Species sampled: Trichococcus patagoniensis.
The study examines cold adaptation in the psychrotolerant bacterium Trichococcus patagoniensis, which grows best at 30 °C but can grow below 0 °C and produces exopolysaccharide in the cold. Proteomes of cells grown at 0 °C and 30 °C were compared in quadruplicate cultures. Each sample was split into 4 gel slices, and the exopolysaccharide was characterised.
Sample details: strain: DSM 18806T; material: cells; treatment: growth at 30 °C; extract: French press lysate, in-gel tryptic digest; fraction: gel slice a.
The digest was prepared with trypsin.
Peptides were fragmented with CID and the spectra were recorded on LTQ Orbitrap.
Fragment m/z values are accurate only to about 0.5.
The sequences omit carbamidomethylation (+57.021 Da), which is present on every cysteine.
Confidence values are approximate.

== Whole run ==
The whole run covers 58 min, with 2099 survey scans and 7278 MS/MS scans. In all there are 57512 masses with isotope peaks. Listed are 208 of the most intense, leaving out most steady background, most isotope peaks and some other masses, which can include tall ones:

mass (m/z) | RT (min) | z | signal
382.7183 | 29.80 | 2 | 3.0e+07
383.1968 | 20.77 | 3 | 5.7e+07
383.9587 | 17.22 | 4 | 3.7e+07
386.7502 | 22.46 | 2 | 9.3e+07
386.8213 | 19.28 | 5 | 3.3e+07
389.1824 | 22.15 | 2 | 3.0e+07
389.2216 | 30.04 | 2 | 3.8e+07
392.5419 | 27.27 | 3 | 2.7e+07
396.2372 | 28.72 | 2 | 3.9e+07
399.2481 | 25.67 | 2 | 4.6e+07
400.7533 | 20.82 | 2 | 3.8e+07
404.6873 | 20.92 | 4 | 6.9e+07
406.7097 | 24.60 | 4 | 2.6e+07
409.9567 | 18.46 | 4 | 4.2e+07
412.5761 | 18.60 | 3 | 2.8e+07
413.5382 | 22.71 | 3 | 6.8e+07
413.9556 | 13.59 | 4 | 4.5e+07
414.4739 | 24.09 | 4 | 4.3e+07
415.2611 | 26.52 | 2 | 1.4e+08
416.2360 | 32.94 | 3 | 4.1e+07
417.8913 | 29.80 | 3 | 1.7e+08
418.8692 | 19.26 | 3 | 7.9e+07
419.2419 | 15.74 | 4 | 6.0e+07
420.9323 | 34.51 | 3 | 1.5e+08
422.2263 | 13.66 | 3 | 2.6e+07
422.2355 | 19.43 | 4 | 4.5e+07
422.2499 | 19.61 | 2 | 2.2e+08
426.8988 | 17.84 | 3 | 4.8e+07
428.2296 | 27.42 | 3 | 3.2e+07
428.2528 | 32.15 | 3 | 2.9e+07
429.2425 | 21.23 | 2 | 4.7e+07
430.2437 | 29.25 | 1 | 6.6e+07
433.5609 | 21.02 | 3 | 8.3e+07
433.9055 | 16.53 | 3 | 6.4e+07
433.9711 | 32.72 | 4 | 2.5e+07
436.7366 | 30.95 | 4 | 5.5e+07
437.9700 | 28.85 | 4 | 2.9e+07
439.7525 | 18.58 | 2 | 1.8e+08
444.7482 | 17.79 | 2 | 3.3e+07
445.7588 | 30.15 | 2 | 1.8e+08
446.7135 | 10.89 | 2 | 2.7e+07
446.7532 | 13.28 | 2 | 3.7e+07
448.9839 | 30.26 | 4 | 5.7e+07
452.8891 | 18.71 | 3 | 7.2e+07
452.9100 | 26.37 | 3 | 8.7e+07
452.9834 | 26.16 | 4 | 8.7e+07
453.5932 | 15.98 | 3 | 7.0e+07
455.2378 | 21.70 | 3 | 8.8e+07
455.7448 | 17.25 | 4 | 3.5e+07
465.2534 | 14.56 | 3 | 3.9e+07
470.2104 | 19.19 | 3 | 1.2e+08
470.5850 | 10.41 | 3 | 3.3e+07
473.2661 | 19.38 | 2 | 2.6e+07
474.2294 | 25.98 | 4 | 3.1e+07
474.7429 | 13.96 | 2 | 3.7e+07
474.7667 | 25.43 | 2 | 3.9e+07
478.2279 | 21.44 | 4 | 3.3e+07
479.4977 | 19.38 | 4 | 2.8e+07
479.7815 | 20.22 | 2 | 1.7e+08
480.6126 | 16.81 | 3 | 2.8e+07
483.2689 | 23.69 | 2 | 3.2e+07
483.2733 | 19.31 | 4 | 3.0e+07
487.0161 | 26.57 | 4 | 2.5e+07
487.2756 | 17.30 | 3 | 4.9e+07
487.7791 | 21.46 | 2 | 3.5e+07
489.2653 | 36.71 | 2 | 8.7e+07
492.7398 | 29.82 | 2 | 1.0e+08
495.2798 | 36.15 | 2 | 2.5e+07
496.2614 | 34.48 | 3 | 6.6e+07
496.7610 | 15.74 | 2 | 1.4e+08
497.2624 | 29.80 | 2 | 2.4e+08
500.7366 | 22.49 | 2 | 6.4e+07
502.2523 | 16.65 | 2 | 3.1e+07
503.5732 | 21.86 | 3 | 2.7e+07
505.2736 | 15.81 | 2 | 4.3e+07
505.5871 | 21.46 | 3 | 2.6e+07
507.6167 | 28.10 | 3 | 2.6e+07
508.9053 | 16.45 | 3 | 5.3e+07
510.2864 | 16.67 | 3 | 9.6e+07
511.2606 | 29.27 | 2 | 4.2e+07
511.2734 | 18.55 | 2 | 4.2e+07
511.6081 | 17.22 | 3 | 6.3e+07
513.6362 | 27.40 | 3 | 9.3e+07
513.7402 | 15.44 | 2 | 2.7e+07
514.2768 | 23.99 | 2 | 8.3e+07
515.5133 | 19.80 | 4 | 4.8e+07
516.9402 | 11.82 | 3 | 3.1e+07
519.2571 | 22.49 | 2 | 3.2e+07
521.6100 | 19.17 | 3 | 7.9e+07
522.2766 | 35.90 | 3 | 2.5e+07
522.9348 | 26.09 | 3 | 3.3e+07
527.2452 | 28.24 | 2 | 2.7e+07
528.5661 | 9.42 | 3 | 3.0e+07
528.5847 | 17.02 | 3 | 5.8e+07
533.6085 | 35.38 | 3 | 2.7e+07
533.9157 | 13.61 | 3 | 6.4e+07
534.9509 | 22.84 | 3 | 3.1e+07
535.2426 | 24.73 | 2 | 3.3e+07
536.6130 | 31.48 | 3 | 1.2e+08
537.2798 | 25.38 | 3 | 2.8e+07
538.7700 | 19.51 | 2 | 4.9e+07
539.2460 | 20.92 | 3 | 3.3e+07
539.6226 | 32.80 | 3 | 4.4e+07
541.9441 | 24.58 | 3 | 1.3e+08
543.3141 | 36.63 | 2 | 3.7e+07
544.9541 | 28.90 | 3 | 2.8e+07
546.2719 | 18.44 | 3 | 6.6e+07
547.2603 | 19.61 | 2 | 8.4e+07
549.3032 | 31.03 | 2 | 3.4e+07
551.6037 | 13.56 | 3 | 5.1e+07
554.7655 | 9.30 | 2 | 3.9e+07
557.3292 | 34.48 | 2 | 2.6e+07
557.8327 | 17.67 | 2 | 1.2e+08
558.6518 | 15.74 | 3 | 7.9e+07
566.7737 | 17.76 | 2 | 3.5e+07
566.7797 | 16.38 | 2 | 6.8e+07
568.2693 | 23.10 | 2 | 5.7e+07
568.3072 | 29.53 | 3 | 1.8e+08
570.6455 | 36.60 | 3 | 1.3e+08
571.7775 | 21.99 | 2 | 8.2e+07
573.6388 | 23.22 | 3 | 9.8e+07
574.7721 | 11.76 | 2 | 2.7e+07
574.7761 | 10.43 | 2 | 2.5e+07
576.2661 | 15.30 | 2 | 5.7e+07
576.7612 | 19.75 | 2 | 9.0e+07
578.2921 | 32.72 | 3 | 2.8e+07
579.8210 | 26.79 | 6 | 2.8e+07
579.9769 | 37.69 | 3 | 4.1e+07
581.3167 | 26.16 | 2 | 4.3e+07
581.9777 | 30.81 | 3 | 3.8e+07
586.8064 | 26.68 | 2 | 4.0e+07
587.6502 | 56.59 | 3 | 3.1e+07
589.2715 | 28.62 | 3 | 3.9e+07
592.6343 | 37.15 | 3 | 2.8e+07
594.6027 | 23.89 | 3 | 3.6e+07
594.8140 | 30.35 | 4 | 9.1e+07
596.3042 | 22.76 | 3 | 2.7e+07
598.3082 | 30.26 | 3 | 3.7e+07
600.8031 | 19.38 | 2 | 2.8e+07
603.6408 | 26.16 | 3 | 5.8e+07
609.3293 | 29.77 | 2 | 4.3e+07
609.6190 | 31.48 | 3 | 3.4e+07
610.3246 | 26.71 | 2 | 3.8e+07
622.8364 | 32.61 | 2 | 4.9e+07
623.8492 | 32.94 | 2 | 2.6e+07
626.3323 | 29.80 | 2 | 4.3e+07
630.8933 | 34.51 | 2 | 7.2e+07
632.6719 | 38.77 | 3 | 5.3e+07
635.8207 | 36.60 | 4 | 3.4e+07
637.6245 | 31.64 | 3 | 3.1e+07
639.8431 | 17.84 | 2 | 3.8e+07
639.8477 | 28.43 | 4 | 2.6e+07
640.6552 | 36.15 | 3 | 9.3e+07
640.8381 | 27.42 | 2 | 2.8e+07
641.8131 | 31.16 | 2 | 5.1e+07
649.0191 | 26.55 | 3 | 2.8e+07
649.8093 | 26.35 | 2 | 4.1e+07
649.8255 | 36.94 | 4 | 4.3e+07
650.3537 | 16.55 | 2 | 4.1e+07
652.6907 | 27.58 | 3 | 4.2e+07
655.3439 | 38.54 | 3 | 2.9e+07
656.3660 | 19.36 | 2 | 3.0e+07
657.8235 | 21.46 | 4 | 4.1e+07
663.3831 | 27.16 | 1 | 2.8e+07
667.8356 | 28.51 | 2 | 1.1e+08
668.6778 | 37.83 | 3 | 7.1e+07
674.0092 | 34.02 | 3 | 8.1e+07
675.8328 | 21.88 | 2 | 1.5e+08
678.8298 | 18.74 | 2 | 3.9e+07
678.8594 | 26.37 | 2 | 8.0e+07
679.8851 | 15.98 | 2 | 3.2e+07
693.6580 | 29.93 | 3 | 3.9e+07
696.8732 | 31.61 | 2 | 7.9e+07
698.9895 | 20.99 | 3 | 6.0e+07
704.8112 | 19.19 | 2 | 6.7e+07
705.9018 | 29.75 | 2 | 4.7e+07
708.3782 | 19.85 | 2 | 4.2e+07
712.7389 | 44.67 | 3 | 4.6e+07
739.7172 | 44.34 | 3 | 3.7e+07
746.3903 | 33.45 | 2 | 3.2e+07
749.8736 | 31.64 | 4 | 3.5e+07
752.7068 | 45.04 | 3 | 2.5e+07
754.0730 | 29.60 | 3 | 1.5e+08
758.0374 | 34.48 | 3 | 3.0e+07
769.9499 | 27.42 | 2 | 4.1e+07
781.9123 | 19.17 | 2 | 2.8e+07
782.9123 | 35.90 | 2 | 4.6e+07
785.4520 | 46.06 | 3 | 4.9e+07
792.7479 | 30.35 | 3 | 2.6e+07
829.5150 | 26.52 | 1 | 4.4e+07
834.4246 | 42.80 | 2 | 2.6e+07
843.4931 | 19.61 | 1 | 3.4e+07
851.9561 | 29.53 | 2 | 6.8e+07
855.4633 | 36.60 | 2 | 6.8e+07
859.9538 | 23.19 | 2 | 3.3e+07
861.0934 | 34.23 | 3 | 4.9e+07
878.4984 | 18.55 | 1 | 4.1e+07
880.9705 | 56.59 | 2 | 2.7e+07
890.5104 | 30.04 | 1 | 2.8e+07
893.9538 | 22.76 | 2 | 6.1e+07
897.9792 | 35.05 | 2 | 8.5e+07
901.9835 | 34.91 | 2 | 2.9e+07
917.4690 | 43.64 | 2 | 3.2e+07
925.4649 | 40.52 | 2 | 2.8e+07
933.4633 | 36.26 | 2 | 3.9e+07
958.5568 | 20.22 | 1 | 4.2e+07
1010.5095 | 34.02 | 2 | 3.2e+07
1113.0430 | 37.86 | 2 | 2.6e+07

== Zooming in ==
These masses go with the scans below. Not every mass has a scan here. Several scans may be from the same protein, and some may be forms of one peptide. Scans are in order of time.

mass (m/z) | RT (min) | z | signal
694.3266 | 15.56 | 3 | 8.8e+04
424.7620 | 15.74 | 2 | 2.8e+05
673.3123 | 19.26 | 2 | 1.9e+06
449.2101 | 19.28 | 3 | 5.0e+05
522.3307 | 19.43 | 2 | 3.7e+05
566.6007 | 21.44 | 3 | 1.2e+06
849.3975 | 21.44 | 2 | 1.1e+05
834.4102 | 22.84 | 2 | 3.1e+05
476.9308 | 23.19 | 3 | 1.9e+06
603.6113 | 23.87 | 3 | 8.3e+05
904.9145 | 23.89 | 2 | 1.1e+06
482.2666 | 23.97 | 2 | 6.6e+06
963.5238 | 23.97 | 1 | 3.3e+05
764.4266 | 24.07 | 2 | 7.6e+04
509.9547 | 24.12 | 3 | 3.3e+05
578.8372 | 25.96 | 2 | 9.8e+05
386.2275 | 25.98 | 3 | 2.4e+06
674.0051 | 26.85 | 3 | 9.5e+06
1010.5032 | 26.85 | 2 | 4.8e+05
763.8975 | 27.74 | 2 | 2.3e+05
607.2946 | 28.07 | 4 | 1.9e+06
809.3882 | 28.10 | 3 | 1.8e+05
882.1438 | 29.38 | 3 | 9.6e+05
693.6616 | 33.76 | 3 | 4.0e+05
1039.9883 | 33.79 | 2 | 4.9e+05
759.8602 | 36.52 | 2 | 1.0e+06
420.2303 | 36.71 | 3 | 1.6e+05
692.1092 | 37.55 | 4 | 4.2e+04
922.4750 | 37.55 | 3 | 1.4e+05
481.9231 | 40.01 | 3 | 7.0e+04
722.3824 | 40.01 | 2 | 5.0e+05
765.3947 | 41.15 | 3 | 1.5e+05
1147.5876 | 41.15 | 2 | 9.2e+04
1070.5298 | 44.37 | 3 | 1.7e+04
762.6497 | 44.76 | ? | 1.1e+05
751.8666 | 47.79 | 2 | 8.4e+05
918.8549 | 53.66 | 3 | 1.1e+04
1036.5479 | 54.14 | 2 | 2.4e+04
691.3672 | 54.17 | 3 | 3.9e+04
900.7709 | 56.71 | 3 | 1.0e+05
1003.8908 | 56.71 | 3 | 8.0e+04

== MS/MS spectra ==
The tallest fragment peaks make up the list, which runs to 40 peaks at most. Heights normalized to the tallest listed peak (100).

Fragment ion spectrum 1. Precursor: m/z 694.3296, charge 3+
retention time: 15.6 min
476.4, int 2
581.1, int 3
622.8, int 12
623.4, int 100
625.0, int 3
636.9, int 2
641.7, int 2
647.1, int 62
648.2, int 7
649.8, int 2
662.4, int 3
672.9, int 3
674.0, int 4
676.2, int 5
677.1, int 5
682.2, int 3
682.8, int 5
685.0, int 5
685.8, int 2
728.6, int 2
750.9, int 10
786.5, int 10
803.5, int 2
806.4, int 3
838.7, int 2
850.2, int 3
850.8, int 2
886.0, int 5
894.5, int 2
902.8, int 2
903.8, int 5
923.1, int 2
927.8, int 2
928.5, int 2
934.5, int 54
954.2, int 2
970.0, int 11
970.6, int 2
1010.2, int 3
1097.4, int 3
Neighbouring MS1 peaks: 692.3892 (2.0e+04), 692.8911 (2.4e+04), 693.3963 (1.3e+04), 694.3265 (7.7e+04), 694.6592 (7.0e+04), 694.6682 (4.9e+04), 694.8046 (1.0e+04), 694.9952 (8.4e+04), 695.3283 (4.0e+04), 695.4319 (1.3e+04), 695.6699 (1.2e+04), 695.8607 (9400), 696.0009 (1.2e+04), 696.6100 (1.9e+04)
Peak annotations:
750.9: y13²⁺
786.5: y14²⁺
886.0: y16²⁺
934.5: y17²⁺
623.4: y17³⁺
970.0: y18²⁺
647.1: y18³⁺
Interpretation: AAAPAQAFSSNM(ox)GEAETRQK
How sure: 90%
Competing matches: none found
From: Dihydrolipoamide acetyltransferase component of pyruvate dehydrogenase complex (C8U37_101219, A0A2T5IRD0)

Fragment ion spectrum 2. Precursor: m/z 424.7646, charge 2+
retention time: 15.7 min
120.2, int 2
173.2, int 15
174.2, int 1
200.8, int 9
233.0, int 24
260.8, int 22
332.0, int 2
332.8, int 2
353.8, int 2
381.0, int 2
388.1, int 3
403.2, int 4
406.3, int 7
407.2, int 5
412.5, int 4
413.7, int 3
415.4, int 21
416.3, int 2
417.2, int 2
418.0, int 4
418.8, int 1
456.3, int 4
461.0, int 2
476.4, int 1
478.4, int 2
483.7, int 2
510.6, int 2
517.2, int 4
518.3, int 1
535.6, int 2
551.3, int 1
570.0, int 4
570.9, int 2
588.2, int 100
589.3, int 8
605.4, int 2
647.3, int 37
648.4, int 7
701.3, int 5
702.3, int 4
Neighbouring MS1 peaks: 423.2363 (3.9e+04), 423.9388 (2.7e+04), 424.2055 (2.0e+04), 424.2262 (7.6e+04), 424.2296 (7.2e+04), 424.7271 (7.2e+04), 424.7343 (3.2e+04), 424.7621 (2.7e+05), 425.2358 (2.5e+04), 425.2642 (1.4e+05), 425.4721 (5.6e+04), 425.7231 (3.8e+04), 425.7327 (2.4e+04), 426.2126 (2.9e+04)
Peak annotations:
388.1: y3
517.2: y4
588.2: y5
701.3: y6
702.3: b6
233.0: a2
415.4: precursor-H2O²⁺
518.3: y4 13C
Interpretation: FIAEKIK
How sure: 99%
Competing matches: none found
From: Phosphoglucomutase (C8U37_106131, A0A2T5IMG8)

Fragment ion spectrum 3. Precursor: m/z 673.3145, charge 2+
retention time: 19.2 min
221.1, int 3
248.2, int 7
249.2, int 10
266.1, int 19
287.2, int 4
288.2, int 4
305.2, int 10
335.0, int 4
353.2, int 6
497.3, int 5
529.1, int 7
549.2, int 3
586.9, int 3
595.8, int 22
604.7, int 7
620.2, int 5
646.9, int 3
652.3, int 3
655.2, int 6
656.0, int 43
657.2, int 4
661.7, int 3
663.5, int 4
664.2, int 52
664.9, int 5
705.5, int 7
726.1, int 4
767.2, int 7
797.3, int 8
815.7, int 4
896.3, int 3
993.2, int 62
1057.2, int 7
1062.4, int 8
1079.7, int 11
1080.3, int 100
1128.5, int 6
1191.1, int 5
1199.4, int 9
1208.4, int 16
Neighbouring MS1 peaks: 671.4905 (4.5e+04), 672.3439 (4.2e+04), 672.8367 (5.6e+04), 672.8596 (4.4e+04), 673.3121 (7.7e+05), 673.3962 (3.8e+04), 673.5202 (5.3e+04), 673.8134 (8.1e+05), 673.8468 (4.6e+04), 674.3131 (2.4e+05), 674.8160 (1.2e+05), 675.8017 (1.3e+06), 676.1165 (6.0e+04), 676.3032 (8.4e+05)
Peak annotations:
549.2: y5
620.2: y6
767.2: y7
896.3: y8
993.2: y9
497.3: y9²⁺
1080.3: y10
1208.4: y11
604.7: y11²⁺
266.1: b2
353.2: b3
726.1: b6
797.3: b7
1057.2: b9
1128.5: b10
1199.4: b11
1062.4: y10-H2O
595.8: y11-H2O²⁺
248.2: b2-H2O
249.2: b2-NH3
335.0: b3-H2O
664.2: precursor-H2O²⁺
Interpretation: HQSPEFAMEAAK
How sure: 99%
Competing matches: none found
From: Phosphoglucomutase (C8U37_106131, A0A2T5IMG8)

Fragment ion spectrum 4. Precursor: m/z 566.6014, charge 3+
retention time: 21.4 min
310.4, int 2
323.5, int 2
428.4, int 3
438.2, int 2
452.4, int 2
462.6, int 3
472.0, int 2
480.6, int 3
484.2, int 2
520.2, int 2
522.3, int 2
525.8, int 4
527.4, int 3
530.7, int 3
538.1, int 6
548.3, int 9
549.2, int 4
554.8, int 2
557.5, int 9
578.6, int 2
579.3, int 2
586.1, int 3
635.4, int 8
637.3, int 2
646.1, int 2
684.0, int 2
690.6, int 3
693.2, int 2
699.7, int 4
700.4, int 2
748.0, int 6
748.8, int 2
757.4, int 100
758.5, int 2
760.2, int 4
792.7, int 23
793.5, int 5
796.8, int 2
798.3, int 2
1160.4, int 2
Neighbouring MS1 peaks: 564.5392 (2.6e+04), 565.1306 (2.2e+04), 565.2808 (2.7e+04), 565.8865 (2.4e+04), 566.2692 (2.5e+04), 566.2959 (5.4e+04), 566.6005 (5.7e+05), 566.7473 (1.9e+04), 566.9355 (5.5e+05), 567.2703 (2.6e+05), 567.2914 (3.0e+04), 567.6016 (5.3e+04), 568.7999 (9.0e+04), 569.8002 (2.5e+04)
Peak annotations:
527.4: y5
635.4: y12²⁺
699.7: y13²⁺
757.4: y14²⁺
792.7: y15²⁺
748.0: b14²⁺
637.3: y6-H2O
Interpretation: IADEINNMAAQAHDGK
How sure: 99%
Competing matches: none found
From: Dihydrolipoamide acetyltransferase component of pyruvate dehydrogenase complex (C8U37_101219, A0A2T5IRD0)

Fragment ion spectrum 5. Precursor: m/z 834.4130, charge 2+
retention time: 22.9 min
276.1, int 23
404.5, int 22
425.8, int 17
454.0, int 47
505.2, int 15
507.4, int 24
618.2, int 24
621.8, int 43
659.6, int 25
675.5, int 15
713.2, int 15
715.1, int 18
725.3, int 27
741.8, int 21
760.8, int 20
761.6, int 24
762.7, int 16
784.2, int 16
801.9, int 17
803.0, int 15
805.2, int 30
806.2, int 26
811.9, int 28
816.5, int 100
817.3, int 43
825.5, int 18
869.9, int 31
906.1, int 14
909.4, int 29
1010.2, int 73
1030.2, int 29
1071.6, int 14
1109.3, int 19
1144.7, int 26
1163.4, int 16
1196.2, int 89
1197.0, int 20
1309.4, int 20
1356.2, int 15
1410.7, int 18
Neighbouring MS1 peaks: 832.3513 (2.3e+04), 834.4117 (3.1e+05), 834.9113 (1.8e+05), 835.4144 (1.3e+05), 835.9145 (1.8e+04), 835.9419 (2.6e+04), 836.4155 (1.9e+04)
Peak annotations:
276.1: y2
505.2: y5
618.2: y6
909.4: y9
1010.2: y10
1109.3: y11
1196.2: y12
1309.4: y13
1410.7: y14
906.1: b8
1163.4: b11
454.0: b4-H2O
825.5: precursor-H2O²⁺
Interpretation: EQTISVTM(ox)SGITGAEK
How sure: 99%
Competing matches: none found
From: Phosphoglucomutase (C8U37_106131, A0A2T5IMG8)

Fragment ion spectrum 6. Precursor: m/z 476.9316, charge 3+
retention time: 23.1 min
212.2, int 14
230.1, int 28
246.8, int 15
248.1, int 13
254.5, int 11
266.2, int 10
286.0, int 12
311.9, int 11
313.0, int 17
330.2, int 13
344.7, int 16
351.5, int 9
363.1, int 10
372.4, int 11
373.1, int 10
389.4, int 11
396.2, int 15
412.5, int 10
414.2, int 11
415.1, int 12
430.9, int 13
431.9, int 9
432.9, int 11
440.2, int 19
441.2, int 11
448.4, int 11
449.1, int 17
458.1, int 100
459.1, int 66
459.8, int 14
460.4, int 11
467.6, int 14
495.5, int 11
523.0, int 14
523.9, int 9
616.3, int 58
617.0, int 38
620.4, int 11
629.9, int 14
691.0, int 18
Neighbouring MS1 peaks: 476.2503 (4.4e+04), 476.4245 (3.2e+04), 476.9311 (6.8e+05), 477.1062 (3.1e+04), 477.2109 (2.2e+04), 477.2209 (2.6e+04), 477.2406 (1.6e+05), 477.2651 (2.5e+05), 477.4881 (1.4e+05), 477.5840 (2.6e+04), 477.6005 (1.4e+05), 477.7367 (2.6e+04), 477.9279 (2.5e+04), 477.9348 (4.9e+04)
Peak annotations: none
Interpretation: none found

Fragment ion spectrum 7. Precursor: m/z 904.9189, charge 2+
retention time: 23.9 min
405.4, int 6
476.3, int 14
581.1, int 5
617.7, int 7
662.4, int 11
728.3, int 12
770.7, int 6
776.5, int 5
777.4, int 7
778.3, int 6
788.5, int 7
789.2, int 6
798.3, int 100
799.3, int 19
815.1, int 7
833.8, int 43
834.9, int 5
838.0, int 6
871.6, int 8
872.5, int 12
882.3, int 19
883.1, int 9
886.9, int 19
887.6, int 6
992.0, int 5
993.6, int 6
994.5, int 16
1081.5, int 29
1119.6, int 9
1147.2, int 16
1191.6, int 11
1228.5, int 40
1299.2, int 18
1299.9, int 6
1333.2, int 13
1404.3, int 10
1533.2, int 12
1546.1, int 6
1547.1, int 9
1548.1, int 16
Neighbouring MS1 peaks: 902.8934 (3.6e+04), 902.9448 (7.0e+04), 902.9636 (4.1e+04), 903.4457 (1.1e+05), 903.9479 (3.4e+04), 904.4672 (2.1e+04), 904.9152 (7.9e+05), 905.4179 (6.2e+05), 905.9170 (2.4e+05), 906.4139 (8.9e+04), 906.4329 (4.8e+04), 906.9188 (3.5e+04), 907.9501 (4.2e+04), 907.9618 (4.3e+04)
Peak annotations:
405.4: y3
476.3: y4
662.4: y6
994.5: y9
1081.5: y10
1228.5: y11
798.3: y15²⁺
833.8: y16²⁺
581.1: b7
728.3: b8
815.1: b9
1147.2: b12
1404.3: b15
776.5: y7-NH3
Interpretation: AAAPAQAFSSNMGEAETR
How sure: 99%
Competing matches: none found
From: Dihydrolipoamide acetyltransferase component of pyruvate dehydrogenase complex (C8U37_101219, A0A2T5IRD0)

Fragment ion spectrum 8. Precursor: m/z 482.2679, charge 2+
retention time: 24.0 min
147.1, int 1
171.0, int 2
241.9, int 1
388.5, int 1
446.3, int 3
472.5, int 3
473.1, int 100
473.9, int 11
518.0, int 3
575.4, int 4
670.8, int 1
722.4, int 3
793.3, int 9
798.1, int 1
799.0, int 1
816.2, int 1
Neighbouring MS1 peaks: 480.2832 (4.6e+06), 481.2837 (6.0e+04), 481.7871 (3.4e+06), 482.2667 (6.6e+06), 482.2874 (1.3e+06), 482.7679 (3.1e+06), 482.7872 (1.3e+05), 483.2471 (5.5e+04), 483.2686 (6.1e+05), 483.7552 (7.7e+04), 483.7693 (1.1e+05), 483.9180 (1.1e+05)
Peak annotations:
446.3: y4
575.4: y5
722.4: y6
793.3: y7
171.0: b2
518.0: b5
473.1: precursor-H2O²⁺
Interpretation: VAAFEASIR
How sure: 99%
Competing matches: none found
From: Phosphoglucomutase (C8U37_106131, A0A2T5IMG8)

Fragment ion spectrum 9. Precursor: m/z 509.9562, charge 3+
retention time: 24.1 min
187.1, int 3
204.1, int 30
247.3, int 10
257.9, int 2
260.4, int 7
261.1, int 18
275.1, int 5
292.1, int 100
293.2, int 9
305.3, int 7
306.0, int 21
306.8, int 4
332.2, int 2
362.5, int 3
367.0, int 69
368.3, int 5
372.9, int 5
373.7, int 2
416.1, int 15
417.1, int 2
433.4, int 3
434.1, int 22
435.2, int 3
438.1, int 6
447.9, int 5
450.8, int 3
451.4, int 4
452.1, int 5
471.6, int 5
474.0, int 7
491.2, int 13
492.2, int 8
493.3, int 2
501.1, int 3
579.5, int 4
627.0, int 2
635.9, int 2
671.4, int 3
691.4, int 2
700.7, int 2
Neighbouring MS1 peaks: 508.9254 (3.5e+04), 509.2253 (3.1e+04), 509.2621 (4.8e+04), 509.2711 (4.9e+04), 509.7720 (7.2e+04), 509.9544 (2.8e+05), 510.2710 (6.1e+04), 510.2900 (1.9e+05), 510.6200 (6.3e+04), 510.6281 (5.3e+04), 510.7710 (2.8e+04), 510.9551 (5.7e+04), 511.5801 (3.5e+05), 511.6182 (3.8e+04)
Peak annotations:
579.5: y10²⁺
635.9: y11²⁺
671.4: y12²⁺
187.1: b2
691.4: b13²⁺
Interpretation: DAALKALEVARNEK
How sure: 90%
Competing matches: none found
From: Isoleucine--tRNA ligase (ileS, A0A2T5IR36)

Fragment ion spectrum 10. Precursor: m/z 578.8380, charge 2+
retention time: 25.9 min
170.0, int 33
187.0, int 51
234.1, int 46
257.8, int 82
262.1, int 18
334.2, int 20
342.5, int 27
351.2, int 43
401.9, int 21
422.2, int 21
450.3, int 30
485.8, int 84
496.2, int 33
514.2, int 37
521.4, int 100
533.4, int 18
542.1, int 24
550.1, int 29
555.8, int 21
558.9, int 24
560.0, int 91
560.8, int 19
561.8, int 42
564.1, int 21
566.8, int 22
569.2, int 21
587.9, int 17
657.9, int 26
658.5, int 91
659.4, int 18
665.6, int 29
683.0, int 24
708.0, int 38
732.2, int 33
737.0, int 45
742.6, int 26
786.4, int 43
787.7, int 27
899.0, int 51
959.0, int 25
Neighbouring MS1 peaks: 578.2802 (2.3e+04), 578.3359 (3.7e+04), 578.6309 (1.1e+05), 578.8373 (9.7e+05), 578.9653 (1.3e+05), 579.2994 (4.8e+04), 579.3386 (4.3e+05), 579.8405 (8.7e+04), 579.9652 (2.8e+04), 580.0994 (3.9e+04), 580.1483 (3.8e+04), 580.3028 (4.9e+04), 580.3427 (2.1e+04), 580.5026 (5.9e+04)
Against scan 9, the neutral mass is about 371.19 Da lighter. Recurring here: scan 9's b2. Moved by the same mass, divided by the ion's charge: scan 9's y11²⁺ to 450.3 (y8²⁺ here), y12²⁺ to 485.8 (y9²⁺ here).
Peak annotations:
658.5: y6
786.4: y7
450.3: y8²⁺
485.8: y9²⁺
521.4: y10²⁺
187.0: b2
659.4: y6 13C
Interpretation: DAALKALEVAR
How sure: 99%
Competing matches: none found
From: Isoleucine--tRNA ligase (ileS, A0A2T5IR36)

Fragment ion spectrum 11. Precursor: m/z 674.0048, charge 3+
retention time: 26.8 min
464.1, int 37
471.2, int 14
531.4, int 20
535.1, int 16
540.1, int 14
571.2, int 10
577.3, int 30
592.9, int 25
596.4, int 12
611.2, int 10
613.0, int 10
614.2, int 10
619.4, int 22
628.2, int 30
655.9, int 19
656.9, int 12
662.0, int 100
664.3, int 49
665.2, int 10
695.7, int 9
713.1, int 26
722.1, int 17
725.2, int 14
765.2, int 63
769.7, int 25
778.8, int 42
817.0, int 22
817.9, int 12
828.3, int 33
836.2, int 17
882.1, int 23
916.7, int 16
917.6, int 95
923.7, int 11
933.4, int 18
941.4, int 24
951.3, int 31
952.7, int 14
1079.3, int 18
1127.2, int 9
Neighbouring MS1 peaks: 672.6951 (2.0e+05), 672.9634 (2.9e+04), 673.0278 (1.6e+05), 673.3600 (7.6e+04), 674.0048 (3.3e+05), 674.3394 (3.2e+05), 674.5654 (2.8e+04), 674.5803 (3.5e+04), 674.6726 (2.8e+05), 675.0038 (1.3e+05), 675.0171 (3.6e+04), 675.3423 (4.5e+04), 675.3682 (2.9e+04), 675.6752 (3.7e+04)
Peak annotations:
464.1: y3
577.3: y4
664.3: y5
765.2: y6
836.2: y7
951.3: y8
1079.3: y9
540.1: y9²⁺
725.2: y13²⁺
571.2: b5
828.3: b8
941.4: b9
471.2: b9²⁺
535.1: b10²⁺
592.9: b11²⁺
628.2: b12²⁺
722.1: b14²⁺
778.8: b15²⁺
923.7: b17²⁺
619.4: b12-H2O²⁺
665.2: y5 13C
Interpretation: AIKEEVGTIQDATSLCER
How sure: 99%
Competing matches: none found
From: Isoleucine--tRNA ligase (ileS, A0A2T5IR36)

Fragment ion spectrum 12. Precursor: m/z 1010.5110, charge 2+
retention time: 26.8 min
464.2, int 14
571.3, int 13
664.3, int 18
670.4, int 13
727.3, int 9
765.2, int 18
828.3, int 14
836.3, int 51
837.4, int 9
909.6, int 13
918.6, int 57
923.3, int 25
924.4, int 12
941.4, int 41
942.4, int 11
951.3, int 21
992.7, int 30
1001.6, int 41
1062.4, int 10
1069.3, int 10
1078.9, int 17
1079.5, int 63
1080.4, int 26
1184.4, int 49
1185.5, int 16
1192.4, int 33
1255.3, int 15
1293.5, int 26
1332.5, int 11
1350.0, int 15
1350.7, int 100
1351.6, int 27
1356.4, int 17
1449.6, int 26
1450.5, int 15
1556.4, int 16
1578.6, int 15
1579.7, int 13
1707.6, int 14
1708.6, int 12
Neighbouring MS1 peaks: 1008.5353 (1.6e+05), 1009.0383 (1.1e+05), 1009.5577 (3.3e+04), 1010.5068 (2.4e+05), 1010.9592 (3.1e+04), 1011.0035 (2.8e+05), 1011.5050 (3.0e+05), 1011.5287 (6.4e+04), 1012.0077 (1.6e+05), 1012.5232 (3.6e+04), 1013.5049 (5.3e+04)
Same neutral mass as scan 11, in a different charge state and at about the same time. Shared peaks include that scan's b8, b9, y3, y5, y6, y7, y8 and y9.
Peak annotations:
464.2: y3
664.3: y5
765.2: y6
836.3: y7
951.3: y8
1079.5: y9
1192.4: y10
1293.5: y11
1350.7: y12
1449.6: y13
1578.6: y14
1707.6: y15
918.6: y16²⁺
571.3: b5
670.4: b6
727.3: b7
828.3: b8
941.4: b9
1069.3: b10
1184.4: b11
1255.3: b12
1356.4: b13
1062.4: y9-NH3
1332.5: y12-H2O
923.3: b9-H2O or b17²⁺
1001.6: precursor-H2O²⁺
837.4: y7 13C
942.4: b9 13C
1080.4: y9 13C
1185.5: b11 13C
1351.6: y12 13C
1450.5: y13 13C
1579.7: y14 13C
1708.6: y15 13C
Interpretation: AIKEEVGTIQDATSLCER
How sure: 99%
Competing matches: none found
From: Isoleucine--tRNA ligase (ileS, A0A2T5IR36)

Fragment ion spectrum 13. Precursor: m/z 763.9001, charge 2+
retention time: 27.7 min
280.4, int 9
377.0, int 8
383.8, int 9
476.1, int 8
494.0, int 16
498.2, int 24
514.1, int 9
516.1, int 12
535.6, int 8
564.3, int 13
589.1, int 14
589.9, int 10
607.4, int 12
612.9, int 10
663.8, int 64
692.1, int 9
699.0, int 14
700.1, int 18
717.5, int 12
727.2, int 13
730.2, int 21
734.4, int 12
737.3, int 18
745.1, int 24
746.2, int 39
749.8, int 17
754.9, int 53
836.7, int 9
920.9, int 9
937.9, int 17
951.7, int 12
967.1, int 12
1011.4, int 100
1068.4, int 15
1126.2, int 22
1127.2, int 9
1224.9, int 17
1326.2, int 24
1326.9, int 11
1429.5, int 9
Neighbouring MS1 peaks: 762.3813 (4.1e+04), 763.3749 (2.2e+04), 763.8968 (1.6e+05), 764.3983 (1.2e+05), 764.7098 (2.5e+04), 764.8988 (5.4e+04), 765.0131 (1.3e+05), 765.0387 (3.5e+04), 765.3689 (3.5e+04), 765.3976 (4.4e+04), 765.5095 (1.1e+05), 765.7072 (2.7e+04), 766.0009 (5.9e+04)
Peak annotations:
494.0: y4
730.2: y6
1011.4: y9
1126.2: y10
663.8: y12²⁺
516.1: b5
476.1: y4-H2O
498.2: b5-H2O
754.9: precursor-H2O²⁺
1127.2: y10 13C
Interpretation: TVTVDPALVHEMSK
How sure: 90%
Competing matches: none found
From: Phosphoglucomutase (C8U37_106131, A0A2T5IMG8)

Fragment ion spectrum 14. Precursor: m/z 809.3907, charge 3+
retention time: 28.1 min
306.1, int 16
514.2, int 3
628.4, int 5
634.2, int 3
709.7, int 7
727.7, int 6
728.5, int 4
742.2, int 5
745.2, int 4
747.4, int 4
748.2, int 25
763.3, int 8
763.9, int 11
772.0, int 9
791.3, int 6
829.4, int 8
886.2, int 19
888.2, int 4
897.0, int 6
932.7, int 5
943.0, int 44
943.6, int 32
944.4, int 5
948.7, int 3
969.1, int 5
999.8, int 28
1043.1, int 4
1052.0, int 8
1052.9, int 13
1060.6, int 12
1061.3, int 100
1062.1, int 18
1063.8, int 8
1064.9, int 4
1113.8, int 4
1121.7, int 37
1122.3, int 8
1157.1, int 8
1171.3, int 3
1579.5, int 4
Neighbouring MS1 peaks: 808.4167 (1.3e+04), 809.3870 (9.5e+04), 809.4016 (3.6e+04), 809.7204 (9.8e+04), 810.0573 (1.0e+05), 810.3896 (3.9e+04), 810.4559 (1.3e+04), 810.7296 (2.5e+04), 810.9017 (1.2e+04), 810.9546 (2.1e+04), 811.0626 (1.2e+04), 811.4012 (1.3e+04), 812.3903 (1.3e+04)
Relative to scan 4, the neutral mass is about 728.37 Da heavier. Shifted by that mass, divided by the ion's charge: that scan's y12²⁺ to 999.8 (y19²⁺ here), y13²⁺ to 1063.8 (y20²⁺ here), y14²⁺ to 1121.7 (y21²⁺ here), y15²⁺ to 1157.1 (y22²⁺ here).
Peak annotations:
306.1: y2
634.2: y6
747.4: y7
727.7: y14²⁺
763.3: y15²⁺
829.4: y16²⁺
886.2: y17²⁺
943.0: y18²⁺
999.8: y19²⁺
1063.8: y20²⁺
709.7: y20³⁺
1121.7: y21²⁺
1157.1: y22²⁺
772.0: y22³⁺
897.0: b17²⁺
1061.3: b21²⁺
1052.0: b21-H2O²⁺
1052.9: b21-NH3²⁺
748.2: b14²⁺ or y21³⁺
Interpretation: IADEINNMAAQAHDGKLAAADMR
How sure: 99%
Competing matches: none found
From: Dihydrolipoamide acetyltransferase component of pyruvate dehydrogenase complex (C8U37_101219, A0A2T5IRD0)

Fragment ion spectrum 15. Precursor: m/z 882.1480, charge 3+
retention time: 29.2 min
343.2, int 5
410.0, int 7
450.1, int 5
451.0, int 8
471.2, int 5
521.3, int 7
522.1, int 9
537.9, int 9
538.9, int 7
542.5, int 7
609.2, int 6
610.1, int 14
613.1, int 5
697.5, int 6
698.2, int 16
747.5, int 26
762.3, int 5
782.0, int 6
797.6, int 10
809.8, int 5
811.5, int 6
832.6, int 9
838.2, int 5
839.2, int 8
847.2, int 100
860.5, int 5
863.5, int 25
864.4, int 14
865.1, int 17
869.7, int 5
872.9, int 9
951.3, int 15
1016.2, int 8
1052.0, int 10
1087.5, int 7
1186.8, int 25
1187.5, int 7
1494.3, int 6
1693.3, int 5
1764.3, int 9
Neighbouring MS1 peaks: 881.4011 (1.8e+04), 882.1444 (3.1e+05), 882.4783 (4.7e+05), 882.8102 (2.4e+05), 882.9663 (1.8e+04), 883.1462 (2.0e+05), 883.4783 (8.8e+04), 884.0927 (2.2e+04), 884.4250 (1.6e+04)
Peak annotations:
471.2: y4
613.1: y6
951.3: y10
839.2: y18²⁺
698.2: b15²⁺
747.5: b16²⁺
847.2: b18²⁺
1052.0: b23²⁺
1087.5: b24²⁺
521.3: b6-H2O
522.1: b6-NH3
1186.8: y25²⁺ or b26²⁺
Interpretation: AVTPAVQAQTSAQAAVQAAPVAAAQAPR
How sure: 90%
Competing matches: none found
From: Dihydrolipoamide acetyltransferase component of pyruvate dehydrogenase complex (C8U37_101219, A0A2T5IRD0)

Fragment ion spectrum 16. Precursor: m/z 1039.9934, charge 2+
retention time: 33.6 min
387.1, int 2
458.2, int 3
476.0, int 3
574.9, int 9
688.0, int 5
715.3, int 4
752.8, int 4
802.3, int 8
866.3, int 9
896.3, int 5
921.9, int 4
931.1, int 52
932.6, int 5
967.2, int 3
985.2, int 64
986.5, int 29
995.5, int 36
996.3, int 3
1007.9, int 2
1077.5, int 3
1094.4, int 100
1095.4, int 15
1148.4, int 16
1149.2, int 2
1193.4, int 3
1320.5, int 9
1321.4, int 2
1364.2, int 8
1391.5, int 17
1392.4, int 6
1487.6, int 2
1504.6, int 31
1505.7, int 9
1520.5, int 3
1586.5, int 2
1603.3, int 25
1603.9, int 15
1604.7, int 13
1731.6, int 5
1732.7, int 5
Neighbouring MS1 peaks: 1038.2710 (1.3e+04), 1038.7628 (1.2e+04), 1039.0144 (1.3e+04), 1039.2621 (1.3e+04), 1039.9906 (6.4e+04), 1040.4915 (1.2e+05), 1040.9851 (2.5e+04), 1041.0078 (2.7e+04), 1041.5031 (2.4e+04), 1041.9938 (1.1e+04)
Peak annotations:
476.0: y4
574.9: y5
688.0: y6
985.2: y9
1148.4: y10
1364.2: y12
1520.5: y13
715.3: b6
802.3: b7
931.1: b8
1094.4: b9
1320.5: b11
1391.5: b12
1504.6: b13
1603.3: b14
1731.6: b15
866.3: b15²⁺
995.5: b17²⁺
458.2: y4-H2O
967.2: y9-H2O
1487.6: b13-NH3
1586.5: b14-NH3
986.5: b17-H2O²⁺
1095.4: b9 13C
1149.2: y10 13C
1321.4: b11 13C
1392.4: b12 13C
1505.7: b13 13C
Interpretation: CADIVRSEYPEALVQEEA
How sure: 99%
Competing matches: none found
From: Isoleucine--tRNA ligase (ileS, A0A2T5IR36)

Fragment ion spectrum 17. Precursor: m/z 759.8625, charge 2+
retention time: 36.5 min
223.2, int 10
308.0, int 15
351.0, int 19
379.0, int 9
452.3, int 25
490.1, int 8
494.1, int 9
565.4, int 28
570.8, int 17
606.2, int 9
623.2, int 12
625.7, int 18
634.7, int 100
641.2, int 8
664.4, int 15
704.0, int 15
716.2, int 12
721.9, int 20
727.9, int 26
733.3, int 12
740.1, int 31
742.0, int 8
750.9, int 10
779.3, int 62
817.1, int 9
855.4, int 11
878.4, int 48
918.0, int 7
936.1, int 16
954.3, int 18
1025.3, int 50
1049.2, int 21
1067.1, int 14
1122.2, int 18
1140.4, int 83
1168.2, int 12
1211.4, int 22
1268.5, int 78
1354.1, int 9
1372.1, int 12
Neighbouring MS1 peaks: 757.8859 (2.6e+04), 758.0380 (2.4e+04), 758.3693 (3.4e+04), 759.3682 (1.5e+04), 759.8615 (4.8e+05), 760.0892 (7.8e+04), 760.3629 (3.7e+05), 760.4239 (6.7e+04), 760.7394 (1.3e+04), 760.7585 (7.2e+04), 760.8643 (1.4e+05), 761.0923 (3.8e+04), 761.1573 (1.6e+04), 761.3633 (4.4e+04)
Peak annotations:
351.0: y3
452.3: y4
565.4: y5
664.4: y6
779.3: y7
878.4: y8
1025.3: y9
1140.4: y10
570.8: y10²⁺
1211.4: y11
606.2: y11²⁺
1268.5: y12
634.7: y12²⁺
716.2: y13²⁺
308.0: b3
379.0: b4
494.1: b5
641.2: b6
740.1: b7
855.4: b8
954.3: b9
1067.1: b10
1168.2: b11
625.7: y12-H2O²⁺
623.2: b6-H2O
936.1: b9-H2O
1049.2: b10-H2O
750.9: precursor-H2O²⁺
Interpretation: SYGADM(ox)VDVLTGFK
How sure: 99%
Competing matches: none found
From: Phosphoglucomutase (C8U37_106131, A0A2T5IMG8)

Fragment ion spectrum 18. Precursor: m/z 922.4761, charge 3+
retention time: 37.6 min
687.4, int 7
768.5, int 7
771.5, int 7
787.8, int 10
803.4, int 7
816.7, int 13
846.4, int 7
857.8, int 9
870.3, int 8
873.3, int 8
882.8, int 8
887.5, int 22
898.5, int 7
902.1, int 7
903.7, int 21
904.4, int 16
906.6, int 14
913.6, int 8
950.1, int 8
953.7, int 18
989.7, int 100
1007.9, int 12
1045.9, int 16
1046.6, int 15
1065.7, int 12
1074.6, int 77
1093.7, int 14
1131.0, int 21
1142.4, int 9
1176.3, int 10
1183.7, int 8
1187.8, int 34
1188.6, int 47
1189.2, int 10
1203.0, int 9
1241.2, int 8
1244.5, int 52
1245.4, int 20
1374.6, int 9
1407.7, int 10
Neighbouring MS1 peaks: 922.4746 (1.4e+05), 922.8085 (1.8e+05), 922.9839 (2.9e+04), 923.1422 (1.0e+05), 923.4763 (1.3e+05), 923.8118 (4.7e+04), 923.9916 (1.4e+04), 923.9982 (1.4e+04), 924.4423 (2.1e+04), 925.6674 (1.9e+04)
Peak annotations:
846.4: y16²⁺
903.7: y17²⁺
989.7: y19²⁺
1045.9: y20²⁺
1131.0: y22²⁺
1188.6: y23²⁺
1244.5: y24²⁺
870.3: b16²⁺
1203.0: b23²⁺
771.5: b7-NH3
1065.7: b20-H2O²⁺ or y21-H2O²⁺
1074.6: y21²⁺ or b20²⁺
Interpretation: NYINIGIATDTDNGLYVPNVKGANTK
How sure: 90%
Competing matches: none found
From: Dihydrolipoamide acetyltransferase component of pyruvate dehydrogenase complex (C8U37_101219, A0A2T5IRD0)

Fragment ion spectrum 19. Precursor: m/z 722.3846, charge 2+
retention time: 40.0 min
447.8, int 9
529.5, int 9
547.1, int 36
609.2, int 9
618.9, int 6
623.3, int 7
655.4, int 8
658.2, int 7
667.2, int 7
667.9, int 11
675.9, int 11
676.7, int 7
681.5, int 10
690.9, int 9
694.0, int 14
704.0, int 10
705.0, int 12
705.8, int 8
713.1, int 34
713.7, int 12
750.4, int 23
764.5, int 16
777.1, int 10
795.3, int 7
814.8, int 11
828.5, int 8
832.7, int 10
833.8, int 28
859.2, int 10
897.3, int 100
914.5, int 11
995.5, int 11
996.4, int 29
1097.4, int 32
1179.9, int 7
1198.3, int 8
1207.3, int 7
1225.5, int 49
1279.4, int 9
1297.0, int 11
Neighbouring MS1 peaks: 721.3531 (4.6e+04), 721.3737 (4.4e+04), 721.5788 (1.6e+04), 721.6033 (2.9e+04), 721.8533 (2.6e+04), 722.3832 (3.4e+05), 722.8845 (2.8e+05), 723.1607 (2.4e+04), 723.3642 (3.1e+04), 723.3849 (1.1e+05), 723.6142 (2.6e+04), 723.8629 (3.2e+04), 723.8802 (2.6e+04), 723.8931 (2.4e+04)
Peak annotations:
750.4: y6
897.3: y7
996.4: y8
1097.4: y9
1225.5: y10
447.8: b4
547.1: b5
694.0: b6
1198.3: b10
1207.3: y10-H2O
1279.4: b11-H2O
713.1: precursor-H2O²⁺
Interpretation: AM(ox)QTVFYEVLVK
How sure: 99%
Competing matches: none found
From: Isoleucine--tRNA ligase (ileS, A0A2T5IR36)

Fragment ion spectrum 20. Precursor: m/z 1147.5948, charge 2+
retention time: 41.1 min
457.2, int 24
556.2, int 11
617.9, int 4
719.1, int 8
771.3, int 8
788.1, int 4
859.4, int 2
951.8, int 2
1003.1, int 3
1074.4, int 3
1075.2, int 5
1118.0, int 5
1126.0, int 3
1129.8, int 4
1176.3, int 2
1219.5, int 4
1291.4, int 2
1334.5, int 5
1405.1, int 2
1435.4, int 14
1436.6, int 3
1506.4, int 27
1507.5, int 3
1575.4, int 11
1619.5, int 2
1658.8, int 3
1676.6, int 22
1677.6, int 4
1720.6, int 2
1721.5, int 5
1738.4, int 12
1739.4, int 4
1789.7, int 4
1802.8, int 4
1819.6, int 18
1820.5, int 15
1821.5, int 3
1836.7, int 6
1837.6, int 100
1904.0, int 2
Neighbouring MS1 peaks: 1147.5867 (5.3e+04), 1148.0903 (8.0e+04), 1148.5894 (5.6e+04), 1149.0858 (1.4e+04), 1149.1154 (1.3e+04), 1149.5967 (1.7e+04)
Peak annotations:
457.2: y4
556.2: y5
719.1: y6
1003.1: y9
1219.5: y11
1334.5: y12
1435.4: y13
1506.4: y14
1619.5: y15
1676.6: y16
1789.7: y17
617.9: b5
788.1: b7
859.4: b8
1075.2: b10
1176.3: b11
1291.4: b12
1575.4: b15
1738.4: b16
1837.6: b17
771.3: b7-NH3
1720.6: b16-H2O
1721.5: b16-NH3
1819.6: b17-H2O
1436.6: y13 13C
1507.5: y14 13C
1677.6: y16 13C
1739.4: b16 13C
1820.5: b17-H2O 13C
Interpretation: NYINIGIATDTDNGLYVPNVK
How sure: 99%
Competing matches: none found
From: Dihydrolipoamide acetyltransferase component of pyruvate dehydrogenase complex (C8U37_101219, A0A2T5IRD0)

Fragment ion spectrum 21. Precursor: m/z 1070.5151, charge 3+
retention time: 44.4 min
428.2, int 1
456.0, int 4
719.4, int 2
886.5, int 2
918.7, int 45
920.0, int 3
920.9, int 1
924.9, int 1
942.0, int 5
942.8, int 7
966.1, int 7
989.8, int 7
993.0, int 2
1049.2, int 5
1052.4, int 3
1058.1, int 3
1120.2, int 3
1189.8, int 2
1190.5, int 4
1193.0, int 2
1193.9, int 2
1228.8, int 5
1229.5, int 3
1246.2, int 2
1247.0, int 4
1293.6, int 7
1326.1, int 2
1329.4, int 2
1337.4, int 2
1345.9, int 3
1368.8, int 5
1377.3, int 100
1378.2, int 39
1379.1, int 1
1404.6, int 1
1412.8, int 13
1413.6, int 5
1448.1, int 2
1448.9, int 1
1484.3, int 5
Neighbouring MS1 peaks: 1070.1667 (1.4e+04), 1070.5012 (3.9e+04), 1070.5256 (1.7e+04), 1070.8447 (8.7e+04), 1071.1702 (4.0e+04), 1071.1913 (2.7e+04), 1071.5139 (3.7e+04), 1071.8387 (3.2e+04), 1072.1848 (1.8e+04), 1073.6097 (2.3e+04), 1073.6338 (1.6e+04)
Peak annotations:
1120.2: y19²⁺
1293.6: y22²⁺
1329.4: y23²⁺
1377.3: y24²⁺
918.7: y24³⁺
1412.8: y25²⁺
966.1: y26³⁺
1484.3: y27²⁺
993.0: b19²⁺
1368.8: y24-H2O²⁺
Interpretation: ELAAAPAEAM(ox)QFDNLAILVEHAHGETCER
How sure: 90%
Competing matches: none found
From: Isoleucine--tRNA ligase (ileS, A0A2T5IR36)

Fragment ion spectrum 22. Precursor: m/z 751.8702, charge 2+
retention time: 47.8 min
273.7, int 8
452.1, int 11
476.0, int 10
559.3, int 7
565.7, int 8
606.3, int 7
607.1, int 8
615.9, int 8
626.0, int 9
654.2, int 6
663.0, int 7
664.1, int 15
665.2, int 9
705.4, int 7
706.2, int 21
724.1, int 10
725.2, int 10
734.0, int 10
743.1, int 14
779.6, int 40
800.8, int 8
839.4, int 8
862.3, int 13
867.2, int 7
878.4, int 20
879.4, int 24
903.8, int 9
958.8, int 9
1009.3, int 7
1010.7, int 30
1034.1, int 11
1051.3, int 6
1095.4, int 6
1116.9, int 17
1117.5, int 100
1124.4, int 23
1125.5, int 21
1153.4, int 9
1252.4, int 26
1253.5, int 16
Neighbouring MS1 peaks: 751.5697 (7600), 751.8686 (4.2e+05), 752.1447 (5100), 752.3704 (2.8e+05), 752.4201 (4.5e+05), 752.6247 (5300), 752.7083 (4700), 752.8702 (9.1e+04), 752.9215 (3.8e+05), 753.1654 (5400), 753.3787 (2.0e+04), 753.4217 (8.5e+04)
Against scan 17, this peptide measures about 15.98 Da lighter. Recurring here: scan 17's y4, y6 and y8. Shifted by that mass: scan 17's b7 to 724.1, b10 to 1051.3, y9 to 1009.3, y10 to 1124.4, y12 to 1252.4.
Peak annotations:
452.1: y4
664.1: y6
878.4: y8
1009.3: y9
1124.4: y10
1252.4: y12
724.1: b7
1051.3: b10
476.0: b5-H2O
607.1: b6-H2O
706.2: b7-H2O
1253.5: y12 13C
Interpretation: SYGADMVDVLTGFK
How sure: 99%
Competing matches: none found
From: Phosphoglucomutase (C8U37_106131, A0A2T5IMG8)

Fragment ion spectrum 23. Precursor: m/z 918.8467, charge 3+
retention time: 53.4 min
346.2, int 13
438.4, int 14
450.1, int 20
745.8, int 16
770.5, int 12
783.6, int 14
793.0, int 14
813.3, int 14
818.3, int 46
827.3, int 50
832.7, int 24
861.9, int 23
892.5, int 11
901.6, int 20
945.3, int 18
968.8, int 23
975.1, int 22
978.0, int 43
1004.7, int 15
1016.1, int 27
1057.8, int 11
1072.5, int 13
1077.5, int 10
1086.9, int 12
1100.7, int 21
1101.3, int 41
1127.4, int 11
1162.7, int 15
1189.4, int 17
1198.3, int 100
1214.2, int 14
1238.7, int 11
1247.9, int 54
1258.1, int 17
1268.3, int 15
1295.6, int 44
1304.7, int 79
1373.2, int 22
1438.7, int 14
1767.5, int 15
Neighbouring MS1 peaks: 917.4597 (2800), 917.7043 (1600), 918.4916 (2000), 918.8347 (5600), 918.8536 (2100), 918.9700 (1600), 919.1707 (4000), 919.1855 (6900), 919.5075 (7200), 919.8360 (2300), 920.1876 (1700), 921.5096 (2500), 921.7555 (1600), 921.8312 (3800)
Peak annotations:
1101.3: y10
945.3: b9
1268.3: b12
827.3: b16²⁺
978.0: b19²⁺
1077.5: b21²⁺
1198.3: b23²⁺
1247.9: b24²⁺
1304.7: b25²⁺
818.3: b16-H2O²⁺
968.8: b19-H2O²⁺
1189.4: b23-H2O²⁺
1295.6: b25-H2O²⁺
1127.4: a11
1004.7: b20-H2O²⁺ or b20-NH3²⁺
1214.2: y11 or y22²⁺
Interpretation: ALAATVRDFPILNASIDDAAQEIVLK
How sure: 90%
Competing matches: none found
From: Dihydrolipoamide acetyltransferase component of pyruvate dehydrogenase complex (C8U37_101219, A0A2T5IRD0)

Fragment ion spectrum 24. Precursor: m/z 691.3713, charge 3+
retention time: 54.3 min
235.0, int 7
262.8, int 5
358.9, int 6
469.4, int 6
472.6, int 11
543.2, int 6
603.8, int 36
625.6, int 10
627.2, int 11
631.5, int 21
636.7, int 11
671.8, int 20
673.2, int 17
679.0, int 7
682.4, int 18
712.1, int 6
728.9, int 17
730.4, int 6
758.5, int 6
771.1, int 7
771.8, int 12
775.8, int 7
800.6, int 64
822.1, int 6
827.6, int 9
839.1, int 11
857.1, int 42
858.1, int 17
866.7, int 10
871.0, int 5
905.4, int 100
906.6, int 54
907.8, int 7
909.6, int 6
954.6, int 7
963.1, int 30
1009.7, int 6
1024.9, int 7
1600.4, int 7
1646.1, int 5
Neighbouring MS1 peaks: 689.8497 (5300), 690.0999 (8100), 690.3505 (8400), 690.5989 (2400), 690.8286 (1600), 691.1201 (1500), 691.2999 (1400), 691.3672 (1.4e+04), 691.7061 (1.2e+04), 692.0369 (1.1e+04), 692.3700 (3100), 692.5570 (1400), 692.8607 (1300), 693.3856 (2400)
Against scan 23, this peptide measures about 682.43 Da lighter. Moved by the same mass, divided by the ion's charge: that scan's b9 to 262.8 (b2 here), b19²⁺ to 636.7 (b12²⁺ here), b25²⁺ to 963.1 (b18²⁺ here).
Peak annotations:
358.9: y3
857.1: y16²⁺
905.4: y17²⁺
262.8: b2
771.1: b7
636.7: b12²⁺
1600.4: b15
963.1: b18²⁺
682.4: b6-H2O
235.0: a2
800.6: y15²⁺ or y7
Interpretation: DFPILNASIDDAAQEIVLK
How sure: 90%
Competing matches: none found
From: Dihydrolipoamide acetyltransferase component of pyruvate dehydrogenase complex (C8U37_101219, A0A2T5IRD0)

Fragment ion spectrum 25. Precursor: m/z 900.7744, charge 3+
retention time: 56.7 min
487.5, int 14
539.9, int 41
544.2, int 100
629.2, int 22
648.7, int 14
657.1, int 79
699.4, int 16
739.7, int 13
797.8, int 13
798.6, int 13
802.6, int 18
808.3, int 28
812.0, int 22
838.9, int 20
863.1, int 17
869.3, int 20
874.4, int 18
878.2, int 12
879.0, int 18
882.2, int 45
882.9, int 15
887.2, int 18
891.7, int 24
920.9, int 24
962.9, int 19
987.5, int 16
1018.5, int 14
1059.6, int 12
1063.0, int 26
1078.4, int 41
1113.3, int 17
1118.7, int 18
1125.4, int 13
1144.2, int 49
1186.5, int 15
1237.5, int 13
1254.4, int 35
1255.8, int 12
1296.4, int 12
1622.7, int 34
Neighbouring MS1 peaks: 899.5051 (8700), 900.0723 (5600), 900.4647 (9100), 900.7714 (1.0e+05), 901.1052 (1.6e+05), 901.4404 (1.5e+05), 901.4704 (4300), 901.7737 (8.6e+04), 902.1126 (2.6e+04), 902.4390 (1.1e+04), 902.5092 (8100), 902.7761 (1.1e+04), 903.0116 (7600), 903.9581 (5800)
Peak annotations:
1078.4: y10
539.9: y10²⁺
1296.4: y12
648.7: y12²⁺
1186.5: b11
629.2: b12²⁺
1622.7: b15
812.0: b15²⁺
1125.4: b21-H2O²⁺ or b21-NH3²⁺
Interpretation: SLEGNEEALKDAFFAPLEFGTAGMR
How sure: 90%
Competing matches: none found
From: Phosphoglucomutase (C8U37_106131, A0A2T5IMG8)

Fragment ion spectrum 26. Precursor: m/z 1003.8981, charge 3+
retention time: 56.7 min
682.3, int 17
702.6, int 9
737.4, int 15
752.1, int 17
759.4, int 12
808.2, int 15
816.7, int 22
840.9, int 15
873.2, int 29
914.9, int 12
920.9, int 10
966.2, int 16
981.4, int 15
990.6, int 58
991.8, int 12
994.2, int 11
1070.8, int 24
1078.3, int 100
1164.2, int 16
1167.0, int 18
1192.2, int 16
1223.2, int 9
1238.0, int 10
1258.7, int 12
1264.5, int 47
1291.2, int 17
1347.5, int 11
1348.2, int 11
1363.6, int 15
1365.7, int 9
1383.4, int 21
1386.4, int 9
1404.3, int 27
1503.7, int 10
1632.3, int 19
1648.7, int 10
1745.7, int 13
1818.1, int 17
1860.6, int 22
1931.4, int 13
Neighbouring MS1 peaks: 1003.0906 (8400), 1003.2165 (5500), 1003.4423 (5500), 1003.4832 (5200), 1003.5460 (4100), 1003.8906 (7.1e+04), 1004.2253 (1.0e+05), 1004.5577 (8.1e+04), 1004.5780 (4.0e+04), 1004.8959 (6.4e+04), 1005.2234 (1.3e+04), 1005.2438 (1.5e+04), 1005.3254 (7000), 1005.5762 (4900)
Peak annotations:
682.3: y8
981.4: y11
1078.3: y12
1264.5: y14
1363.6: y29²⁺
737.4: b8
808.2: b9
1503.7: b16
752.1: b16²⁺
816.7: b17²⁺
1745.7: b18
873.2: b18²⁺
1383.4: b30²⁺
Interpretation: IVAPVGTVAVIGDVLVEIDAPGQNGPAAAAPK
How sure: 90%
Competing matches: none found
From: Dihydrolipoamide acetyltransferase component of pyruvate dehydrogenase complex (C8U37_101219, A0A2T5IRD0)

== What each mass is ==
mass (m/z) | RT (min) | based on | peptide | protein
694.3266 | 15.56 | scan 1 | AAAPAQAFSSNM(ox)GEAETRQK | Dihydrolipoamide acetyltransferase component of pyruvate dehydrogenase complex (A0A2T5IRD0)
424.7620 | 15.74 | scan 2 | FIAEKIK | Phosphoglucomutase (A0A2T5IMG8)
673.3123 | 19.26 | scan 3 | HQSPEFAMEAAK | Phosphoglucomutase (A0A2T5IMG8)
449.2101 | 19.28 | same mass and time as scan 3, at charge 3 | HQSPEFAMEAAK | Phosphoglucomutase (A0A2T5IMG8)
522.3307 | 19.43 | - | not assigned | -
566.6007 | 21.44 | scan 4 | IADEINNMAAQAHDGK | Dihydrolipoamide acetyltransferase component of pyruvate dehydrogenase complex (A0A2T5IRD0)
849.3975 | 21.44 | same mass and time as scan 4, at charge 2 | IADEINNMAAQAHDGK | Dihydrolipoamide acetyltransferase component of pyruvate dehydrogenase complex (A0A2T5IRD0)
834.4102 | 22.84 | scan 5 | EQTISVTM(ox)SGITGAEK | Phosphoglucomutase (A0A2T5IMG8)
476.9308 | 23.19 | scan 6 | not assigned | -
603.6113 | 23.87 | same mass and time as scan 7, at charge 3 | AAAPAQAFSSNMGEAETR | Dihydrolipoamide acetyltransferase component of pyruvate dehydrogenase complex (A0A2T5IRD0)
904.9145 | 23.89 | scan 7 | AAAPAQAFSSNMGEAETR | Dihydrolipoamide acetyltransferase component of pyruvate dehydrogenase complex (A0A2T5IRD0)
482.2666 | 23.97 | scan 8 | VAAFEASIR | Phosphoglucomutase (A0A2T5IMG8)
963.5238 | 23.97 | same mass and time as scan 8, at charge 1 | VAAFEASIR | Phosphoglucomutase (A0A2T5IMG8)
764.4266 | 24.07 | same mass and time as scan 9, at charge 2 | DAALKALEVARNEK | ileS
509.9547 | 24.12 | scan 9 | DAALKALEVARNEK | ileS
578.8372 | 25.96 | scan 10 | DAALKALEVAR | ileS
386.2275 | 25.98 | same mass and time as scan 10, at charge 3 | DAALKALEVAR | ileS
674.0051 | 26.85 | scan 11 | AIKEEVGTIQDATSLCER | ileS
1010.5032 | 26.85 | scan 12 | AIKEEVGTIQDATSLCER | ileS
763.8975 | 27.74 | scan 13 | TVTVDPALVHEMSK | Phosphoglucomutase (A0A2T5IMG8)
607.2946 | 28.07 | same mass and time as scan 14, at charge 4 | IADEINNMAAQAHDGKLAAADMR | Dihydrolipoamide acetyltransferase component of pyruvate dehydrogenase complex (A0A2T5IRD0)
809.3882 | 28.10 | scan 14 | IADEINNMAAQAHDGKLAAADMR | Dihydrolipoamide acetyltransferase component of pyruvate dehydrogenase complex (A0A2T5IRD0)
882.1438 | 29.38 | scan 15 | AVTPAVQAQTSAQAAVQAAPVAAAQAPR | Dihydrolipoamide acetyltransferase component of pyruvate dehydrogenase complex (A0A2T5IRD0)
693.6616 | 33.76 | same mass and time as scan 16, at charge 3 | CADIVRSEYPEALVQEEA | ileS
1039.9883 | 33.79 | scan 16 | CADIVRSEYPEALVQEEA | ileS
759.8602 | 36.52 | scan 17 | SYGADM(ox)VDVLTGFK | Phosphoglucomutase (A0A2T5IMG8)
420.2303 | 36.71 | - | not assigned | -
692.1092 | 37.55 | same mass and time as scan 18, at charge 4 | NYINIGIATDTDNGLYVPNVKGANTK | Dihydrolipoamide acetyltransferase component of pyruvate dehydrogenase complex (A0A2T5IRD0)
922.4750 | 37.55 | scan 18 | NYINIGIATDTDNGLYVPNVKGANTK | Dihydrolipoamide acetyltransferase component of pyruvate dehydrogenase complex (A0A2T5IRD0)
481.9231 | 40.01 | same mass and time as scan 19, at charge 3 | AM(ox)QTVFYEVLVK | ileS
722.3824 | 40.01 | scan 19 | AM(ox)QTVFYEVLVK | ileS
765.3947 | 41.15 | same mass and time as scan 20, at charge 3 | NYINIGIATDTDNGLYVPNVK | Dihydrolipoamide acetyltransferase component of pyruvate dehydrogenase complex (A0A2T5IRD0)
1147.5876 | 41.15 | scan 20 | NYINIGIATDTDNGLYVPNVK | Dihydrolipoamide acetyltransferase component of pyruvate dehydrogenase complex (A0A2T5IRD0)
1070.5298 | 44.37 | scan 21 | ELAAAPAEAM(ox)QFDNLAILVEHAHGETCER | ileS
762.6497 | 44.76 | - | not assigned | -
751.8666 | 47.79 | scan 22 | SYGADMVDVLTGFK | Phosphoglucomutase (A0A2T5IMG8)
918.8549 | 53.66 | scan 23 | ALAATVRDFPILNASIDDAAQEIVLK | Dihydrolipoamide acetyltransferase component of pyruvate dehydrogenase complex (A0A2T5IRD0)
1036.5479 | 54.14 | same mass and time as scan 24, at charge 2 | DFPILNASIDDAAQEIVLK | Dihydrolipoamide acetyltransferase component of pyruvate dehydrogenase complex (A0A2T5IRD0)
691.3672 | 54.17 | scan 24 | DFPILNASIDDAAQEIVLK | Dihydrolipoamide acetyltransferase component of pyruvate dehydrogenase complex (A0A2T5IRD0)
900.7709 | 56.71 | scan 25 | SLEGNEEALKDAFFAPLEFGTAGMR | Phosphoglucomutase (A0A2T5IMG8)
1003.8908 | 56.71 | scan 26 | IVAPVGTVAVIGDVLVEIDAPGQNGPAAAAPK | Dihydrolipoamide acetyltransferase component of pyruvate dehydrogenase complex (A0A2T5IRD0)

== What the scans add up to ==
- Scans 1, 4, 7, 14, 15, 18, 20, 23, 24 and 26: 10 peptides of Dihydrolipoamide acetyltransferase component of pyruvate dehydrogenase complex (C8U37_101219, A0A2T5IRD0). These scans cover residues 167-198, 273-320, 380-431 and 436-458 of its 547 residues.
- Scans 2, 3, 5, 8, 13, 17, 22 and 25: 7 peptides of Phosphoglucomutase (C8U37_106131, A0A2T5IMG8). These scans cover residues 26-50, 96-107, 217-230, 370-390, 458-473 and 562-570 of its 575 residues.
- Scans 9, 10, 11, 12, 16, 19 and 21: 6 peptides of Isoleucine--tRNA ligase (ileS, A0A2T5IR36). These scans cover residues 738-749, 805-818, 860-888 and 891-926 of its 926 residues.